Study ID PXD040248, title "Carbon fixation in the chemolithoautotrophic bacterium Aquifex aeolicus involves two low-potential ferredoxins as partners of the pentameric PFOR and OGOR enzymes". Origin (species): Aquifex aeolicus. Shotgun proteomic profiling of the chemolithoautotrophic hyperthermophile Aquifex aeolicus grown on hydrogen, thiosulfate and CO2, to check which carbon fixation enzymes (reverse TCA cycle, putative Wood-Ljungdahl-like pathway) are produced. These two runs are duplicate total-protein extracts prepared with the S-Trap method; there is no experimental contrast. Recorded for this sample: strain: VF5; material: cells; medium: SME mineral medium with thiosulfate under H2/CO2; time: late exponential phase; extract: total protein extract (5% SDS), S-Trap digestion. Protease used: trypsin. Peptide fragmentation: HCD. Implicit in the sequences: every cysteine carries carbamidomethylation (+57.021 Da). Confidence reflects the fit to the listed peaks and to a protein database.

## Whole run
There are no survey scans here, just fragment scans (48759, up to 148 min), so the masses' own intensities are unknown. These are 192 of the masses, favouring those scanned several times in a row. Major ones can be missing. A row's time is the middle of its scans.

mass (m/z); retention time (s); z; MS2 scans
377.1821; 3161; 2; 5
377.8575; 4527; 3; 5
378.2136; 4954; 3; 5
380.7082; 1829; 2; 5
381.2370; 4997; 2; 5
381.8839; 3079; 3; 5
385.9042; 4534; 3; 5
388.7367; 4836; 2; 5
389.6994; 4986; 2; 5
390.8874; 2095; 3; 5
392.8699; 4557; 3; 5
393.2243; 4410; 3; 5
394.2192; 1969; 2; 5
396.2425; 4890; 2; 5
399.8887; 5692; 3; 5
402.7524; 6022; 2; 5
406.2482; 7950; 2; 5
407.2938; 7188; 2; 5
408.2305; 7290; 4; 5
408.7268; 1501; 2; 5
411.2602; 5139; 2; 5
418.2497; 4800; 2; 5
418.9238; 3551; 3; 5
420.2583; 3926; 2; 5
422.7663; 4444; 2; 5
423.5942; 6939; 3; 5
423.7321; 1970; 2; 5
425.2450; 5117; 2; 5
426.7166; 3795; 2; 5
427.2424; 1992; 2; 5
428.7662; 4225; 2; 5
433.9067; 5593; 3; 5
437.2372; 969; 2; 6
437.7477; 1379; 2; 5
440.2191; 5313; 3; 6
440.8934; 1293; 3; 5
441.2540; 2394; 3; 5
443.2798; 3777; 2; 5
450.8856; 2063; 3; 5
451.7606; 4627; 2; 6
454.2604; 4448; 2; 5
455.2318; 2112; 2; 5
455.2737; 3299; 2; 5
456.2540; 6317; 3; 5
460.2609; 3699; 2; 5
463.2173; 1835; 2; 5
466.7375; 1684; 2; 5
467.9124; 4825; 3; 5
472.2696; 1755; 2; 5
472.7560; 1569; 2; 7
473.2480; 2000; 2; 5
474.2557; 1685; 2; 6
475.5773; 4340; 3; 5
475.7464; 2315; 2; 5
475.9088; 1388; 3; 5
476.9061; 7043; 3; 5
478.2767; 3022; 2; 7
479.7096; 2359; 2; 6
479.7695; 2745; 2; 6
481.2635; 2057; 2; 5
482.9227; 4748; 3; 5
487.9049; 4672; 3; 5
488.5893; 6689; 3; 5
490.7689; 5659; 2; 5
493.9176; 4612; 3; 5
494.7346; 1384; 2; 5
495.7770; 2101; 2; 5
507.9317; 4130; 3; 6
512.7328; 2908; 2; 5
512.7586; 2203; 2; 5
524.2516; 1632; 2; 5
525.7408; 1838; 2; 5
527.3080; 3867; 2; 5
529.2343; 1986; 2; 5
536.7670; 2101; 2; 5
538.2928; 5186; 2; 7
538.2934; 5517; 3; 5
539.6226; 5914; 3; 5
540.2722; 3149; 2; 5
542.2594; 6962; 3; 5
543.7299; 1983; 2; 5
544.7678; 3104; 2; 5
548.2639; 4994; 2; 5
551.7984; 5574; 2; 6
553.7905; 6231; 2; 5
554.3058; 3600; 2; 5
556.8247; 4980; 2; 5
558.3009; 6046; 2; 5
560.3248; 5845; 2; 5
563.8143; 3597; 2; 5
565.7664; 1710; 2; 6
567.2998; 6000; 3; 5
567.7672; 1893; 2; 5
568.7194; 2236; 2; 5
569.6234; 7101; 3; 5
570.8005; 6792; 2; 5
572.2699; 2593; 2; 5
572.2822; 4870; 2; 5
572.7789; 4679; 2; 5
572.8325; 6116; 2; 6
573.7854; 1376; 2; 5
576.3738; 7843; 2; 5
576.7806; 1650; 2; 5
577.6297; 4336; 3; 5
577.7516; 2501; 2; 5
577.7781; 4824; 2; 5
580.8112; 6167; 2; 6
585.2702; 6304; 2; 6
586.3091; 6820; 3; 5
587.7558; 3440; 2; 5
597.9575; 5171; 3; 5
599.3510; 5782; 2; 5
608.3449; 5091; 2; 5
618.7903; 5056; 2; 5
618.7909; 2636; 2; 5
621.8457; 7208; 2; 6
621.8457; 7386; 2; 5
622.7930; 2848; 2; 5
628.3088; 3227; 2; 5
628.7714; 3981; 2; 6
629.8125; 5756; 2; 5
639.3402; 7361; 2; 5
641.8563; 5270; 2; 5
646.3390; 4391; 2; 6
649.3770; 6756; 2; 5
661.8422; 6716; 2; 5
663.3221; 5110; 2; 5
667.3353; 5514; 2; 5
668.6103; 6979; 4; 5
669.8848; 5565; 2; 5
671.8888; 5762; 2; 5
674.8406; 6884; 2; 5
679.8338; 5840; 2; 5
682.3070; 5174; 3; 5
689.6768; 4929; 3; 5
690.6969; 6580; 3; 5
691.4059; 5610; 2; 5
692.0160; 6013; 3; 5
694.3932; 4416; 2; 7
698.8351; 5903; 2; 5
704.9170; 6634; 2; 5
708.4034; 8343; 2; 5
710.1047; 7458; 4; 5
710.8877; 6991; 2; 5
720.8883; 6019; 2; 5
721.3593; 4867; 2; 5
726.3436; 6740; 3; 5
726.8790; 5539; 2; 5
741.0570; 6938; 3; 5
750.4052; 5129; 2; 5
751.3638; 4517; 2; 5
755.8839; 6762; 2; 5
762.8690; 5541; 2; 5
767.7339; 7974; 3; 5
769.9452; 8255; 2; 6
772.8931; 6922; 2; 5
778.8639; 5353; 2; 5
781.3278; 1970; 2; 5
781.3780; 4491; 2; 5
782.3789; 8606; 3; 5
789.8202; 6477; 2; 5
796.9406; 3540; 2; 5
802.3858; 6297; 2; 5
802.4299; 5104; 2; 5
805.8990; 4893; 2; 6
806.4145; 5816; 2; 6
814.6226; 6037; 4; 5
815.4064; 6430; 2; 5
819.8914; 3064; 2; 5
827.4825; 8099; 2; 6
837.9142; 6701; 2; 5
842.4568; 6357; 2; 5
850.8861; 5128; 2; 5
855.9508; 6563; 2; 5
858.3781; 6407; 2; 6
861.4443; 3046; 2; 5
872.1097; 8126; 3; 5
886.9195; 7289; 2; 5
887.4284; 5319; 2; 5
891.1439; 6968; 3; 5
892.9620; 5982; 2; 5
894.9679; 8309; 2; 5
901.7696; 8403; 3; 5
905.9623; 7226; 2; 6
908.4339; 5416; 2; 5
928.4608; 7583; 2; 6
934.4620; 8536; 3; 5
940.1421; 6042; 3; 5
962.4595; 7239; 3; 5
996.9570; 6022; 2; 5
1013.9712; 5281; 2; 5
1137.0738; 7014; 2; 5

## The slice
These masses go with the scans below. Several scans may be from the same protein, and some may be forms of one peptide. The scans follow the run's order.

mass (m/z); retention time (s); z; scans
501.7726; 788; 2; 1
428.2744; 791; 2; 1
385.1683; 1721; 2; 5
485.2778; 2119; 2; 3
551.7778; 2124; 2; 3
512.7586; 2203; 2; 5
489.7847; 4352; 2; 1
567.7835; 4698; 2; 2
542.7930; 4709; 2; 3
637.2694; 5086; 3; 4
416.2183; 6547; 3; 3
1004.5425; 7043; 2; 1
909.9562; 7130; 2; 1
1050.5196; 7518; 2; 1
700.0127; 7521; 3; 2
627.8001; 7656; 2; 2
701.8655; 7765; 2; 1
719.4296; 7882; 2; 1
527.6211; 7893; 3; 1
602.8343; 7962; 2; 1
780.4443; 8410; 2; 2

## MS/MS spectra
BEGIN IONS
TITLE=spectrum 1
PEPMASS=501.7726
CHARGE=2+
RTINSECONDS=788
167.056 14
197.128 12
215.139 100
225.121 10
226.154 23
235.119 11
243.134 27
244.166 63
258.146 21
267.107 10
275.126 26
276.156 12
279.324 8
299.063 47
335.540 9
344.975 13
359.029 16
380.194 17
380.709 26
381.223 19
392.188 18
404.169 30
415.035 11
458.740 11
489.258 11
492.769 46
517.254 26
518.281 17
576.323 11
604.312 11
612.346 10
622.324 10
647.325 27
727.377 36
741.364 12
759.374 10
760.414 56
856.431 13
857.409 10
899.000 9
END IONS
Peptide: EILEHHPK
Match confidence: 99%
Protein: Twitching mobility protein (pilU, O67906)
What each peak is: 244.166 = y(2)+; 381.223 = y(3)+; 518.281 = y(4)+; 647.325 = y(5)+; 760.414 = y(6)+; 380.709 = y(6)++; 243.134 = b(2)+; 622.324 = b(5)+; 759.374 = b(6)+; 380.194 = b(6)++; 856.431 = b(7)+; 226.154 = y(2)-H2O+; 225.121 = b(2)-H2O+; 604.312 = b(5)-H2O+; 741.364 = b(6)-H2O+; 215.139 = a(2)+; 492.769 = precursor-H2O++; 235.119 = internal HP; 267.107 = internal EH; 275.126 = internal HH; 404.169 = internal EHH; 517.254 = internal LEHH

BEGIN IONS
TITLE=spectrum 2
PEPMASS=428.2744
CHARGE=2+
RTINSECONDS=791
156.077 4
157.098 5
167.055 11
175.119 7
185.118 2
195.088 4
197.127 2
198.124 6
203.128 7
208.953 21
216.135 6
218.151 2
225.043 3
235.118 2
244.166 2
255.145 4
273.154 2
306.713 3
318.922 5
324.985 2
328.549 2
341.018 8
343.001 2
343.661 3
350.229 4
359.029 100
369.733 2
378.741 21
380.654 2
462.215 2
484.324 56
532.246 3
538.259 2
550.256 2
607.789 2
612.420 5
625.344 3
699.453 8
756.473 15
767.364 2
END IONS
Peptide: VGSKPVIR
Match confidence: 99%
Protein: Twitching mobility protein (pilU, O67906)
What each peak is: 175.119 = y(1)+; 484.324 = y(4)+; 612.420 = y(5)+; 306.713 = y(5)++; 699.453 = y(6)+; 350.229 = y(6)++; 756.473 = y(7)+; 378.741 = y(7)++; 157.098 = b(2)+; 369.733 = y(7)-H2O++; 216.135 = a(3)+; 255.145 = internal GSK-H2O; 273.154 = internal GSK

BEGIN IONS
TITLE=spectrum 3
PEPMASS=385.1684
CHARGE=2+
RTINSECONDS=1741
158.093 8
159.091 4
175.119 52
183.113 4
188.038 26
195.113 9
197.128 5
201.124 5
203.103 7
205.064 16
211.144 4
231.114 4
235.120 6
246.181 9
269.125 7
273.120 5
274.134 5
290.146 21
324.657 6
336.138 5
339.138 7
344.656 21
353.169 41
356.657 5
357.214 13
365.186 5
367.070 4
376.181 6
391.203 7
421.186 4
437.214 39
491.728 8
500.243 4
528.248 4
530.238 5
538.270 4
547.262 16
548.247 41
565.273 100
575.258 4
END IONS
Peptide: no reliable match

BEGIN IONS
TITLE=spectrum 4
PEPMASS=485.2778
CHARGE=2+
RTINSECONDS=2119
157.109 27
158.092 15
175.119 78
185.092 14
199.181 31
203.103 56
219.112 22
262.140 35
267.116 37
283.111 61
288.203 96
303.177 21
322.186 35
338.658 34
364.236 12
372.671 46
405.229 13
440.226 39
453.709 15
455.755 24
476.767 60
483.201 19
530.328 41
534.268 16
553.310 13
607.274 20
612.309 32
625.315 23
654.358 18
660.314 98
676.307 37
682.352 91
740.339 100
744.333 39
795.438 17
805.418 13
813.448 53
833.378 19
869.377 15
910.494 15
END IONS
Peptide: RPADLELR
Match confidence: 99%
Protein: Twitching mobility protein (pilU, O67906)
What each peak is: 175.119 = y(1)+; 288.203 = y(2)+; 530.328 = y(4)+; 813.448 = y(7)+; 440.226 = b(4)+; 553.310 = b(5)+; 682.352 = b(6)+; 795.438 = b(7)+; 157.109 = y(1)-H2O+; 158.092 = y(1)-NH3+; 654.358 = a(6)+; 476.767 = precursor-NH3++

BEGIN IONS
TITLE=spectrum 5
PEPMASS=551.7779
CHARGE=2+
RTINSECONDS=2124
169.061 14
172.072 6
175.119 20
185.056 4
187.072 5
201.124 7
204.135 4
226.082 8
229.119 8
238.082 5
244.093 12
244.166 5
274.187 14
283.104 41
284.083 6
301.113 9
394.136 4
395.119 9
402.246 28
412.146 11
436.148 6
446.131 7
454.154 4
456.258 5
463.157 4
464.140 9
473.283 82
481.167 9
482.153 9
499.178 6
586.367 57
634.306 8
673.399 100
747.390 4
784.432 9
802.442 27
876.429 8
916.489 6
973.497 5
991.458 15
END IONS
Peptide: EGNESLAQVR
Match confidence: 99%
Protein: Succinate dehydrogenase flavoprotein subunit (frdA, O66855)
What each peak is: 175.119 = y(1)+; 274.187 = y(2)+; 402.246 = y(3)+; 473.283 = y(4)+; 586.367 = y(5)+; 673.399 = y(6)+; 802.442 = y(7)+; 916.489 = y(8)+; 973.497 = y(9)+; 187.072 = b(2)+; 301.113 = b(3)+; 456.258 = y(4)-NH3+; 784.432 = y(7)-H2O+; 169.061 = b(2)-H2O+; 283.104 = b(3)-H2O+; 412.146 = b(4)-H2O+; 499.178 = b(5)-H2O+; 172.072 = internal GN; 201.124 = internal SL; 226.082 = internal NE-H2O; 244.093 = internal NE
Probably mixed in: IDELTEEQK/2 at m/z 552.77, with 229.119 = b(2)+; 634.306 = y(5)+; 747.390 = y(6)+; 876.429 = y(7)+; 991.458 = y(8)+

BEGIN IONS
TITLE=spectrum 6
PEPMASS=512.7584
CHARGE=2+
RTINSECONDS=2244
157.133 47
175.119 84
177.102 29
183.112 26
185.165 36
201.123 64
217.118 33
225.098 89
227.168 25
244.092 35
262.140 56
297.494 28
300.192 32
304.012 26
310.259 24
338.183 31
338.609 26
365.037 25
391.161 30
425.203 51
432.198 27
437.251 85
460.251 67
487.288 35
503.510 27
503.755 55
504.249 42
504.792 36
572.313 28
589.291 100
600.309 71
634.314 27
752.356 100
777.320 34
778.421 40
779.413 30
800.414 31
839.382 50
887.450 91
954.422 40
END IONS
Peptide: HSLVYYDK
Match confidence: 99%
Protein: Succinate dehydrogenase flavoprotein subunit (frdA, O66855)
What each peak is: 262.140 = y(2)+; 425.203 = y(3)+; 800.414 = y(6)+; 887.450 = y(7)+; 225.098 = b(2)+; 338.183 = b(3)+; 437.251 = b(4)+; 600.309 = b(5)+; 503.755 = precursor-H2O++; 504.249 = precursor-NH3++; 300.192 = internal SLV

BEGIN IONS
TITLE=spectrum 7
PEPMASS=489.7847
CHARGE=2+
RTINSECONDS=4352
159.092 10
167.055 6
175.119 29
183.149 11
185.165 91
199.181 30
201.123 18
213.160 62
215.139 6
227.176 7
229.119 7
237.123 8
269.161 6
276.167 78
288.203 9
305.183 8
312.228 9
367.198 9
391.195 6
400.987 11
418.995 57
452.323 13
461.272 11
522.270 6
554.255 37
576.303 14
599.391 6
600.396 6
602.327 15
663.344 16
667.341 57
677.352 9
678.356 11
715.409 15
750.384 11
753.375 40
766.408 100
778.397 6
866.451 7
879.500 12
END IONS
Peptide: VLVIYDTR
Match confidence: 99%
Protein: Flavodoxin (fldA, O67866)
What each peak is: 175.119 = y(1)+; 276.167 = y(2)+; 391.195 = y(3)+; 554.255 = y(4)+; 667.341 = y(5)+; 766.408 = y(6)+; 879.500 = y(7)+; 213.160 = b(2)+; 312.228 = b(3)+; 185.165 = a(2)+
Probably mixed in: KPILFSTTDGVGTK/3 at m/z 488.61, with 305.183 = y(3)+; 452.323 = b(4)+; 461.272 = y(5)+; 576.303 = y(6)+; 599.391 = b(5)+; 778.397 = y(8)+

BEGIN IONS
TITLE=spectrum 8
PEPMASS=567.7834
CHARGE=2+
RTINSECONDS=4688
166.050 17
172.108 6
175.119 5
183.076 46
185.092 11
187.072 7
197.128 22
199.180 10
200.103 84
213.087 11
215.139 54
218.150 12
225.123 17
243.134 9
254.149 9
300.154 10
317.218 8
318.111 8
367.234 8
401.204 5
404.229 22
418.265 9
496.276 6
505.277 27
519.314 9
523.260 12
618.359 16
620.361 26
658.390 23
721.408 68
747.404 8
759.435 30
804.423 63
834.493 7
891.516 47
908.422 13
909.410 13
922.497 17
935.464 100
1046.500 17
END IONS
Peptide: AQMGEITWAK
Match confidence: 99%
Protein: Succinate dehydrogenase flavoprotein subunit (frdA, O66855)
What each peak is: 218.150 = y(2)+; 404.229 = y(3)+; 505.277 = y(4)+; 618.359 = y(5)+; 747.404 = y(6)+; 804.423 = y(7)+; 935.464 = y(8)+; 200.103 = b(2)+; 1046.500 = y(9)-NH3+; 523.260 = y(9)-H2O++; 183.076 = b(2)-NH3+; 172.108 = a(2)+; 187.072 = internal GE; 197.128 = internal IT-H2O; 215.139 = internal IT; 225.123 = internal EI-H2O; 243.134 = internal EI; 300.154 = internal GEI; 318.111 = internal MGE; 401.204 = internal GEIT

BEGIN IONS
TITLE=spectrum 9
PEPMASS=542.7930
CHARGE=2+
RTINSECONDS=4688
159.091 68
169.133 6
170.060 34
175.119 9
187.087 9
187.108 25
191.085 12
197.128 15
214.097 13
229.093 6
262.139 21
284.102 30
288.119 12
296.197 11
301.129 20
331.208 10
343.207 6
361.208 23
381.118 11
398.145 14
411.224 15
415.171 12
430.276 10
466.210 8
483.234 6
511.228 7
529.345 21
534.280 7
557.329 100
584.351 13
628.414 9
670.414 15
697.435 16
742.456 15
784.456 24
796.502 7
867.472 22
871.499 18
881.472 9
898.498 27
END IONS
Peptide: WNNIPVVDK
Match confidence: 99%
Protein: Succinate dehydrogenase flavoprotein subunit (frdA, O66855)
What each peak is: 262.139 = y(2)+; 361.208 = y(3)+; 557.329 = y(5)+; 670.414 = y(6)+; 784.456 = y(7)+; 898.498 = y(8)+; 301.129 = b(2)+; 415.171 = b(3)+; 881.472 = y(8)-NH3+; 284.102 = b(2)-NH3+; 398.145 = b(3)-NH3+; 511.228 = b(4)-NH3+; 534.280 = precursor-NH3++; 169.133 = internal PV-CO; 197.128 = internal PV; 229.093 = internal NN; 296.197 = internal PVV; 411.224 = internal PVVD; 159.091 = immonium W

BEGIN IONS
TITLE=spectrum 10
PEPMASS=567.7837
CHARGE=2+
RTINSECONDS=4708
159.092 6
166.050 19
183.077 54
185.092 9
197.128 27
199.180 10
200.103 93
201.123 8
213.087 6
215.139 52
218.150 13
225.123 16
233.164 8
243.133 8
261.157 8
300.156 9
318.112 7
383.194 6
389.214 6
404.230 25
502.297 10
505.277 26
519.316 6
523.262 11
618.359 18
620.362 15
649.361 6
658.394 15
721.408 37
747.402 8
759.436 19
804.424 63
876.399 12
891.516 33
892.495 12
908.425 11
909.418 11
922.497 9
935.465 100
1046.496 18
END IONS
Same precursor as scan 8 and at about the same time. Shared peaks include that scan's b(2)+, y(2)+, y(3)+, y(4)+, y(5)+, y(6)+, y(7)+ and y(8)+.
Peptide: AQMGEITWAK
Match confidence: 99%
Protein: Succinate dehydrogenase flavoprotein subunit (frdA, O66855)
What each peak is: 218.150 = y(2)+; 404.230 = y(3)+; 505.277 = y(4)+; 618.359 = y(5)+; 747.402 = y(6)+; 804.424 = y(7)+; 935.465 = y(8)+; 200.103 = b(2)+; 201.123 = y(2)-NH3+; 1046.496 = y(9)-NH3+; 523.262 = y(9)-H2O++; 183.077 = b(2)-NH3+; 197.128 = internal IT-H2O; 215.139 = internal IT; 225.123 = internal EI-H2O; 243.133 = internal EI; 300.156 = internal GEI; 318.112 = internal MGE; 159.092 = immonium W

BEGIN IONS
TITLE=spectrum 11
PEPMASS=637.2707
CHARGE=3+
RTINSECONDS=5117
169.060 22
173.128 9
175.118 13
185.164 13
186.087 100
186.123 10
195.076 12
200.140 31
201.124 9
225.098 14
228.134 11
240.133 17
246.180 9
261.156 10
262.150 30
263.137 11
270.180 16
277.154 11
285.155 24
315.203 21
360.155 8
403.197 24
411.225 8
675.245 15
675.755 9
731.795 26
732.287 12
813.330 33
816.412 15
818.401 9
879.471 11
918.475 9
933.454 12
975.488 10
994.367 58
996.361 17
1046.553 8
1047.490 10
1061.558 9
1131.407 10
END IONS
Peptide: none found

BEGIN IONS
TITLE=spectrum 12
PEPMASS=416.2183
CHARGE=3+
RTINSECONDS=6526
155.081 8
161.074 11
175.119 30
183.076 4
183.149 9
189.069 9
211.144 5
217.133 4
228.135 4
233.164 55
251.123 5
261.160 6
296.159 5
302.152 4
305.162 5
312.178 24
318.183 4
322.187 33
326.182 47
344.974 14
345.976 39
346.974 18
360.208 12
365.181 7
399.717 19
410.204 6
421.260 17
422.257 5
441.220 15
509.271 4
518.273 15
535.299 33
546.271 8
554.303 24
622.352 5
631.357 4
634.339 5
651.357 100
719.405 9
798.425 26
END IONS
Peptide: FIGMFPLEHR
Match confidence: 99%
Protein: Twitching mobility protein (pilU, O67906)
What each peak is: 175.119 = y(1)+; 312.178 = y(2)+; 441.220 = y(3)+; 554.303 = y(4)+; 651.357 = y(5)+; 326.182 = y(5)++; 798.425 = y(6)+; 399.717 = y(6)++; 261.160 = b(2)+; 318.183 = b(3)+; 233.164 = a(2)+; 161.074 = internal GM-CO; 183.149 = internal PL-CO; 189.069 = internal GM; 211.144 = internal PL; 302.152 = internal IGM

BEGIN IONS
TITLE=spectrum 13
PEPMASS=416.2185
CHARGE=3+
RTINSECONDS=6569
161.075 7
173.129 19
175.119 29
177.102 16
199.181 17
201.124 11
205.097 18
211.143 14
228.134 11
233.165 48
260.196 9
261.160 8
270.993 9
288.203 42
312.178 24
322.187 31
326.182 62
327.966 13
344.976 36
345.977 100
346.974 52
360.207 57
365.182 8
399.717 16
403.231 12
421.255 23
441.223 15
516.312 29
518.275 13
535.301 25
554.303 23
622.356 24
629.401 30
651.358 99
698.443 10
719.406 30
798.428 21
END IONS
Same precursor as scan 12. The peaks in common include that scan's y(1)+, y(2)+, y(3)+, y(4)+, y(5)+, y(5)++, y(6)+ and y(6)++.
Peptide: FIGMFPLEHR
Match confidence: 99%
Protein: Twitching mobility protein (pilU, O67906)
What each peak is: 175.119 = y(1)+; 312.178 = y(2)+; 441.223 = y(3)+; 554.303 = y(4)+; 651.358 = y(5)+; 326.182 = y(5)++; 798.428 = y(6)+; 399.717 = y(6)++; 261.160 = b(2)+; 233.165 = a(2)+

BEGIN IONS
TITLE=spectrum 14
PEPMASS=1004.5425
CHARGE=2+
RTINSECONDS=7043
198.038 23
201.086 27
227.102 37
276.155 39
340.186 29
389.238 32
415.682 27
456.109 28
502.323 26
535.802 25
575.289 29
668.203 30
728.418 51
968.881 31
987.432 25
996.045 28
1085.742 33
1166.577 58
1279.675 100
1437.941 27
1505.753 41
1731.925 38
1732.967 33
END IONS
Peptide: EAILENRPQDIPELIEK isolated at M+1
Match confidence: 90%
Protein: Twitching mobility protein (pilU, O67906)
What each peak is: 276.155 = y(2)+; 389.238 = y(3)+; 502.323 = y(4)+; 728.418 = y(6)+; 201.086 = b(2)+; 1166.577 = b(10)+; 1279.675 = b(11)+; 1505.753 = b(13)+; 1731.925 = b(15)+; 227.102 = internal PE; 340.186 = internal IPE

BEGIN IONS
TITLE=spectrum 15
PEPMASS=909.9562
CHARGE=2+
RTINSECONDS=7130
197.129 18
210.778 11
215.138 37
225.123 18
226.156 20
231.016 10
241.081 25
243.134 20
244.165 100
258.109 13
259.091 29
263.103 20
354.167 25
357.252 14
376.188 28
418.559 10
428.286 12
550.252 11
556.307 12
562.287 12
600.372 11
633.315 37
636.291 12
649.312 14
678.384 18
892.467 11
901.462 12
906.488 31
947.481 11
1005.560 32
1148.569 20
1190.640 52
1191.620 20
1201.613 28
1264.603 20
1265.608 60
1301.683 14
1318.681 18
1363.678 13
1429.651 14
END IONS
Peptide: ELEEQGQVDLSYAIPK
Match confidence: 99%
Protein: Twitching mobility protein (pilU, O67906)
What each peak is: 244.165 = y(2)+; 357.252 = y(3)+; 428.286 = y(4)+; 678.384 = y(6)+; 906.488 = y(8)+; 1005.560 = y(9)+; 1190.640 = y(11)+; 243.134 = b(2)+; 226.156 = y(2)-H2O+; 1301.683 = y(12)-NH3+; 225.123 = b(2)-H2O+; 354.167 = b(3)-H2O+; 215.138 = a(2)+; 241.081 = internal EE-H2O; 258.109 = internal EQ; 259.091 = internal EE

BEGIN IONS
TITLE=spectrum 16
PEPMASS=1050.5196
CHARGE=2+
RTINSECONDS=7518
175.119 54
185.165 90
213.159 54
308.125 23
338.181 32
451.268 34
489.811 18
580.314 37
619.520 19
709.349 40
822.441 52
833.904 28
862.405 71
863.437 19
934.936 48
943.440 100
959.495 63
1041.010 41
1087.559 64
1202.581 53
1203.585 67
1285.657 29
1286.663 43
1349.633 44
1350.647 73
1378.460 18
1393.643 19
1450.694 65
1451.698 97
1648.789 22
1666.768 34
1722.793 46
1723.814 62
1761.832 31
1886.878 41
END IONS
Peptide: LVYGSQTFDQHLEELYR isolated at M+2
Match confidence: 98%
Protein: Twitching mobility protein (pilU, O67906)
What each peak is: 175.119 = y(1)+; 338.181 = y(2)+; 451.268 = y(3)+; 580.314 = y(4)+; 709.349 = y(5)+; 822.441 = y(6)+; 959.495 = y(7)+; 1087.559 = y(8)+; 1202.581 = y(9)+; 1349.633 = y(10)+; 1450.694 = y(11)+; 1722.793 = y(14)+; 943.440 = y(15)++; 213.159 = b(2)+; 1648.789 = y(13)-NH3+; 934.936 = y(15)-NH3++; 185.165 = a(2)+; 1041.010 = precursor-NH3++; 308.125 = internal YGS; 1203.585 = y(9)+ 13C; 1350.647 = y(10)+ 13C; 1451.698 = y(11)+ 13C

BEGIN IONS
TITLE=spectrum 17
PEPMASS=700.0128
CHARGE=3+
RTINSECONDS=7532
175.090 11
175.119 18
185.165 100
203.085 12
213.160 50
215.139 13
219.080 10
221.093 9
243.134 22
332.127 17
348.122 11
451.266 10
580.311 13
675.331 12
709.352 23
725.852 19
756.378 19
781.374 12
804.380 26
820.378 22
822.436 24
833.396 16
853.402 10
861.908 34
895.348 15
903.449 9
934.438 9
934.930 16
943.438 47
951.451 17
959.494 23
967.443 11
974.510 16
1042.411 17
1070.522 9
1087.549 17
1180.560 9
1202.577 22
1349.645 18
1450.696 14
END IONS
Peptide: LVYGSQTFDQHLEELYR
Match confidence: 99%
Protein: Twitching mobility protein (pilU, O67906)
What each peak is: 175.119 = y(1)+; 451.266 = y(3)+; 580.311 = y(4)+; 709.352 = y(5)+; 822.436 = y(6)+; 959.494 = y(7)+; 1087.549 = y(8)+; 1202.577 = y(9)+; 1349.645 = y(10)+; 675.331 = y(10)++; 1450.696 = y(11)+; 725.852 = y(11)++; 833.396 = y(13)++; 861.908 = y(14)++; 943.438 = y(15)++; 213.160 = b(2)+; 1070.522 = y(8)-NH3+; 781.374 = y(12)-NH3++; 853.402 = y(14)-NH3++; 934.438 = y(15)-H2O++; 934.930 = y(15)-NH3++; 185.165 = a(2)+; 215.139 = internal LE-CO; 221.093 = internal YG; 243.134 = internal LE

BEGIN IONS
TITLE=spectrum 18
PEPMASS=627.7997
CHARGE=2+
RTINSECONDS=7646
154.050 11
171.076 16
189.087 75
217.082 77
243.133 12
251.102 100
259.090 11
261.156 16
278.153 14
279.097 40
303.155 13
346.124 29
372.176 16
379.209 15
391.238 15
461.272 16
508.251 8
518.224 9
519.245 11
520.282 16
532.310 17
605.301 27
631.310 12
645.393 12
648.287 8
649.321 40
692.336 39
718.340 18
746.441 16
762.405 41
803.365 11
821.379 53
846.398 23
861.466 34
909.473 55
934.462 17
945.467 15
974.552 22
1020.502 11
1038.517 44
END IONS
Peptide: SEEFIEELMK
Match confidence: 99%
Protein: Succinate dehydrogenase flavoprotein subunit (frdA, O66855)
What each peak is: 278.153 = y(2)+; 391.238 = y(3)+; 520.282 = y(4)+; 649.321 = y(5)+; 762.405 = y(6)+; 909.473 = y(7)+; 1038.517 = y(8)+; 217.082 = b(2)+; 346.124 = b(3)+; 631.310 = y(5)-H2O+; 1020.502 = y(8)-H2O+; 189.087 = a(2)+; 243.133 = internal IE; 259.090 = internal EE; 372.176 = internal IEE; 519.245 = internal EEFI
Probably mixed in: SPYQEIQVIESPEFGR/3 at m/z 626.98, with 379.209 = y(3)+; 508.251 = y(4)+; 605.301 = y(5)+; 692.336 = y(6)+; 718.340 = b(6)+; 821.379 = y(7)+; 846.398 = b(7)+; 934.462 = y(8)+; 945.467 = b(8)+

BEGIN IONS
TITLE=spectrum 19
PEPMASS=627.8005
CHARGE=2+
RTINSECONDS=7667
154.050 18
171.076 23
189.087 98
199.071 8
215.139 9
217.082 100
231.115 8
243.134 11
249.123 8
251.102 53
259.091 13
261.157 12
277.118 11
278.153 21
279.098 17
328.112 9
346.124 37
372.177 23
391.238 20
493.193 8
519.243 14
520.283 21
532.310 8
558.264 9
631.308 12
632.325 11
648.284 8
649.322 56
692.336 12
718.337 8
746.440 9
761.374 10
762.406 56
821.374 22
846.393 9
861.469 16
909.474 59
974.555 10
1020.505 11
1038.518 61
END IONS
Same precursor as scan 18 and at about the same time. Recurring here: that scan's b(3)+, y(2)+, y(3)+, y(4)+, y(5)+, y(6)+, y(7)+ and y(8)+.
Peptide: SEEFIEELMK
Match confidence: 99%
Protein: Succinate dehydrogenase flavoprotein subunit (frdA, O66855)
What each peak is: 278.153 = y(2)+; 391.238 = y(3)+; 520.283 = y(4)+; 649.322 = y(5)+; 762.406 = y(6)+; 909.474 = y(7)+; 1038.518 = y(8)+; 217.082 = b(2)+; 346.124 = b(3)+; 493.193 = b(4)+; 631.308 = y(5)-H2O+; 1020.505 = y(8)-H2O+; 199.071 = b(2)-H2O+; 328.112 = b(3)-H2O+; 189.087 = a(2)+; 215.139 = internal IE-CO; 243.134 = internal IE; 249.123 = internal EF-CO; 259.091 = internal EE; 277.118 = internal EF; 372.177 = internal IEE; 519.243 = internal EEFI
Probably mixed in: SPYQEIQVIESPEFGR/3 at m/z 626.98, with 692.336 = y(6)+; 718.337 = b(6)+; 821.374 = y(7)+; 846.393 = b(7)+

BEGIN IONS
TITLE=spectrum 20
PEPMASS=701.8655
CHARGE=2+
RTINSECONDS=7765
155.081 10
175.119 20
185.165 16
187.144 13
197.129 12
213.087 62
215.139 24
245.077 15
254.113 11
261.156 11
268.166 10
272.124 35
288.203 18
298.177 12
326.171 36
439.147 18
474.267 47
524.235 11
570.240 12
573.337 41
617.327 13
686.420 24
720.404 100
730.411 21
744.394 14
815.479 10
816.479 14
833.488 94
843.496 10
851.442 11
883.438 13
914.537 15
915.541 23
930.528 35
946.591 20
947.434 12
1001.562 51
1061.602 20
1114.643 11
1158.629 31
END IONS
Peptide: EDPDIIFVGEIR
Match confidence: 99%
Protein: Twitching mobility protein (pilU, O67906)
What each peak is: 175.119 = y(1)+; 288.203 = y(2)+; 474.267 = y(4)+; 573.337 = y(5)+; 720.404 = y(6)+; 833.488 = y(7)+; 1061.602 = y(9)+; 245.077 = b(2)+; 570.240 = b(5)+; 815.479 = y(7)-H2O+; 439.147 = b(4)-H2O+; 213.087 = internal DP; 326.171 = internal PDI
Probably mixed in: STTIASIINEINK/2 at m/z 702.39, with 261.156 = y(2)+; 617.327 = y(5)+; 730.411 = y(6)+; 843.496 = y(7)+; 930.528 = y(8)+; 1001.562 = y(9)+; 1114.643 = y(10)+

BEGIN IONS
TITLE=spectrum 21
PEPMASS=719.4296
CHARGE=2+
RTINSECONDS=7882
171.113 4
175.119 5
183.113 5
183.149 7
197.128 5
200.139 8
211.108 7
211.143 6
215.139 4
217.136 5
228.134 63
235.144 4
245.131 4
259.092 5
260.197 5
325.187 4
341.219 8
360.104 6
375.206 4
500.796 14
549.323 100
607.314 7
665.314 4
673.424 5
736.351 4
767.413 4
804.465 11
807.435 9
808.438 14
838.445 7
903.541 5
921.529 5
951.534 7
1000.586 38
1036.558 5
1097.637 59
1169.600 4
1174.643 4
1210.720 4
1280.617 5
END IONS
Peptide: LNLPPVMLQTALK
Match confidence: 99%
Protein: Twitching mobility protein (pilU, O67906)
What each peak is: 260.197 = y(2)+; 673.424 = y(6)+; 804.465 = y(7)+; 903.541 = y(8)+; 1000.586 = y(9)+; 500.796 = y(9)++; 1097.637 = y(10)+; 549.323 = y(10)++; 1210.720 = y(11)+; 228.134 = b(2)+; 341.219 = b(3)+; 211.108 = b(2)-NH3+; 200.139 = a(2)+; 183.149 = internal LP-CO; 197.128 = internal PV; 211.143 = internal LP; 217.136 = internal ML-CO; 245.131 = internal ML; 325.187 = internal NLP

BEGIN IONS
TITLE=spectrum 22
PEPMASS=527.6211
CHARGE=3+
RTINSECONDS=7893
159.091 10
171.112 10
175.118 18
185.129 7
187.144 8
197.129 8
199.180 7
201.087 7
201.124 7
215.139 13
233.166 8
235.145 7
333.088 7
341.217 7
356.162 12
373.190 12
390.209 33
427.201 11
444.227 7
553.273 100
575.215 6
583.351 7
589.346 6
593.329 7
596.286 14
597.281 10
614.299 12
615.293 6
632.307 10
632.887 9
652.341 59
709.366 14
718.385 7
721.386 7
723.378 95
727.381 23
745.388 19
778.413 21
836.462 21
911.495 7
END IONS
Peptide: QMLASTLIAVYSQR
Match confidence: 99%
Protein: Twitching mobility protein (pilU, O67906)
What each peak is: 175.118 = y(1)+; 390.209 = y(3)+; 553.273 = y(4)+; 652.341 = y(5)+; 723.378 = y(6)+; 836.462 = y(7)+; 373.190 = b(3)+; 444.227 = b(4)+; 632.307 = b(6)+; 745.388 = b(7)+; 718.385 = y(13)-NH3++; 356.162 = b(3)-NH3+; 427.201 = b(4)-NH3+; 614.299 = b(6)-H2O+; 727.381 = b(7)-H2O+; 911.495 = b(9)-H2O+; 171.112 = internal AV; 185.129 = internal LA; 187.144 = internal TL-CO; 197.129 = internal TL-H2O; 215.139 = internal TL

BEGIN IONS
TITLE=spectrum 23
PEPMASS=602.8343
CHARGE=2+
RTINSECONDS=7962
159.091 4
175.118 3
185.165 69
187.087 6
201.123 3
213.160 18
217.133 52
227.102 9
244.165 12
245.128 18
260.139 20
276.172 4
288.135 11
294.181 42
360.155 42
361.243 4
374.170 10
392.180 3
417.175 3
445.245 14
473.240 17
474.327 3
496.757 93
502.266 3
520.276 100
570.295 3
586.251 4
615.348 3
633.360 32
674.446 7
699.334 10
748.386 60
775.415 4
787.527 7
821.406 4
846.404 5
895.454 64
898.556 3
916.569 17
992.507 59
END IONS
Peptide: VIPFDIPEFK
Match confidence: 99%
Protein: Twitching mobility protein (pilU, O67906)
What each peak is: 294.181 = y(2)+; 520.276 = y(4)+; 633.360 = y(5)+; 748.386 = y(6)+; 895.454 = y(7)+; 992.507 = y(8)+; 496.757 = y(8)++; 213.160 = b(2)+; 276.172 = y(2)-H2O+; 502.266 = y(4)-H2O+; 615.348 = y(5)-H2O+; 185.165 = a(2)+; 217.133 = internal PF-CO; 227.102 = internal PE; 245.128 = internal PF; 360.155 = internal PFD; 374.170 = internal PEF; 473.240 = internal IPFD; 570.295 = internal PFDIP; 699.334 = internal PFDIPE

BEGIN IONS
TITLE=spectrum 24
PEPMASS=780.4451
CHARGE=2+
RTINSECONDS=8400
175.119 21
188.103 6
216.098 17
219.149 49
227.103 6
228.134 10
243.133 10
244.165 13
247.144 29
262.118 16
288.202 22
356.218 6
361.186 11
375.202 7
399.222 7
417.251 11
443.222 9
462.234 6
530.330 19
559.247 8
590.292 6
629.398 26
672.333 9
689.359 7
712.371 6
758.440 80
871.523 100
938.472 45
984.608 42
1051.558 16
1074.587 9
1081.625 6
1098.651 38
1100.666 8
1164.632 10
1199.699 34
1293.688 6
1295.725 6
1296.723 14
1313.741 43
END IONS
Peptide: VFNTNLIEVLELR
Match confidence: 99%
Protein: Succinate dehydrogenase flavoprotein subunit (frdA, O66855)
What each peak is: 175.119 = y(1)+; 288.202 = y(2)+; 530.330 = y(4)+; 629.398 = y(5)+; 758.440 = y(6)+; 871.523 = y(7)+; 984.608 = y(8)+; 1098.651 = y(9)+; 1199.699 = y(10)+; 1313.741 = y(11)+; 247.144 = b(2)+; 361.186 = b(3)+; 462.234 = b(4)+; 689.359 = b(6)+; 1081.625 = y(9)-NH3+; 1295.725 = y(11)-H2O+; 1296.723 = y(11)-NH3+; 559.247 = b(5)-NH3+; 672.333 = b(6)-NH3+; 219.149 = a(2)+; 188.103 = internal NT-CO; 216.098 = internal NT; 228.134 = internal NL; 243.133 = internal IE; 262.118 = internal FN; 356.218 = internal LIE; 443.222 = internal NTNL

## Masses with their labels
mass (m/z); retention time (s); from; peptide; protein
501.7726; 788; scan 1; EILEHHPK; pilU
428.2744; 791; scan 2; VGSKPVIR; pilU
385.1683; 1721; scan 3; unknown; -
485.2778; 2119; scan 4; RPADLELR; pilU
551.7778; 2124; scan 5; EGNESLAQVR; frdA
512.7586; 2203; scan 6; HSLVYYDK; frdA
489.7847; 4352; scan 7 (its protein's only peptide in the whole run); VLVIYDTR; fldA (rests on one peptide)
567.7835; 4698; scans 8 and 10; AQMGEITWAK; frdA
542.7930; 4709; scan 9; WNNIPVVDK; frdA
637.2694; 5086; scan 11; unknown; -
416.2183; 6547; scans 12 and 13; FIGMFPLEHR; pilU
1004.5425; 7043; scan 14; EAILENRPQDIPELIEK isolated at M+1; pilU
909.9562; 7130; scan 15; ELEEQGQVDLSYAIPK; pilU
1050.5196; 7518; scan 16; LVYGSQTFDQHLEELYR isolated at M+2; pilU
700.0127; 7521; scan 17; LVYGSQTFDQHLEELYR; pilU
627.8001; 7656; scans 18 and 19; SEEFIEELMK; frdA
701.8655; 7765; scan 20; EDPDIIFVGEIR; pilU
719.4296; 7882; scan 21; LNLPPVMLQTALK; pilU
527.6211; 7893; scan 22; QMLASTLIAVYSQR; pilU
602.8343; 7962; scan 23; VIPFDIPEFK; pilU
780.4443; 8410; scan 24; VFNTNLIEVLELR; frdA

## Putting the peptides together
- Scans 1, 2, 4, 12, 13, 14, 15, 16, 17, 20, 21, 22 and 23: 11 peptides of Twitching mobility protein (pilU, O67906). These scans cover residues 21-28, 53-60, 64-79, 100-109, 111-123, 198-209, 243-252, 257-270, 295-311, 314-330 and 345-352 of its 370 residues.
- Scans 5, 6, 8, 9, 10, 18, 19 and 24: 6 peptides of Succinate dehydrogenase flavoprotein subunit (frdA, O66855). These scans cover residues 425-434, 436-455, 479-487, 490-502 and 541-548 of its 571 residues.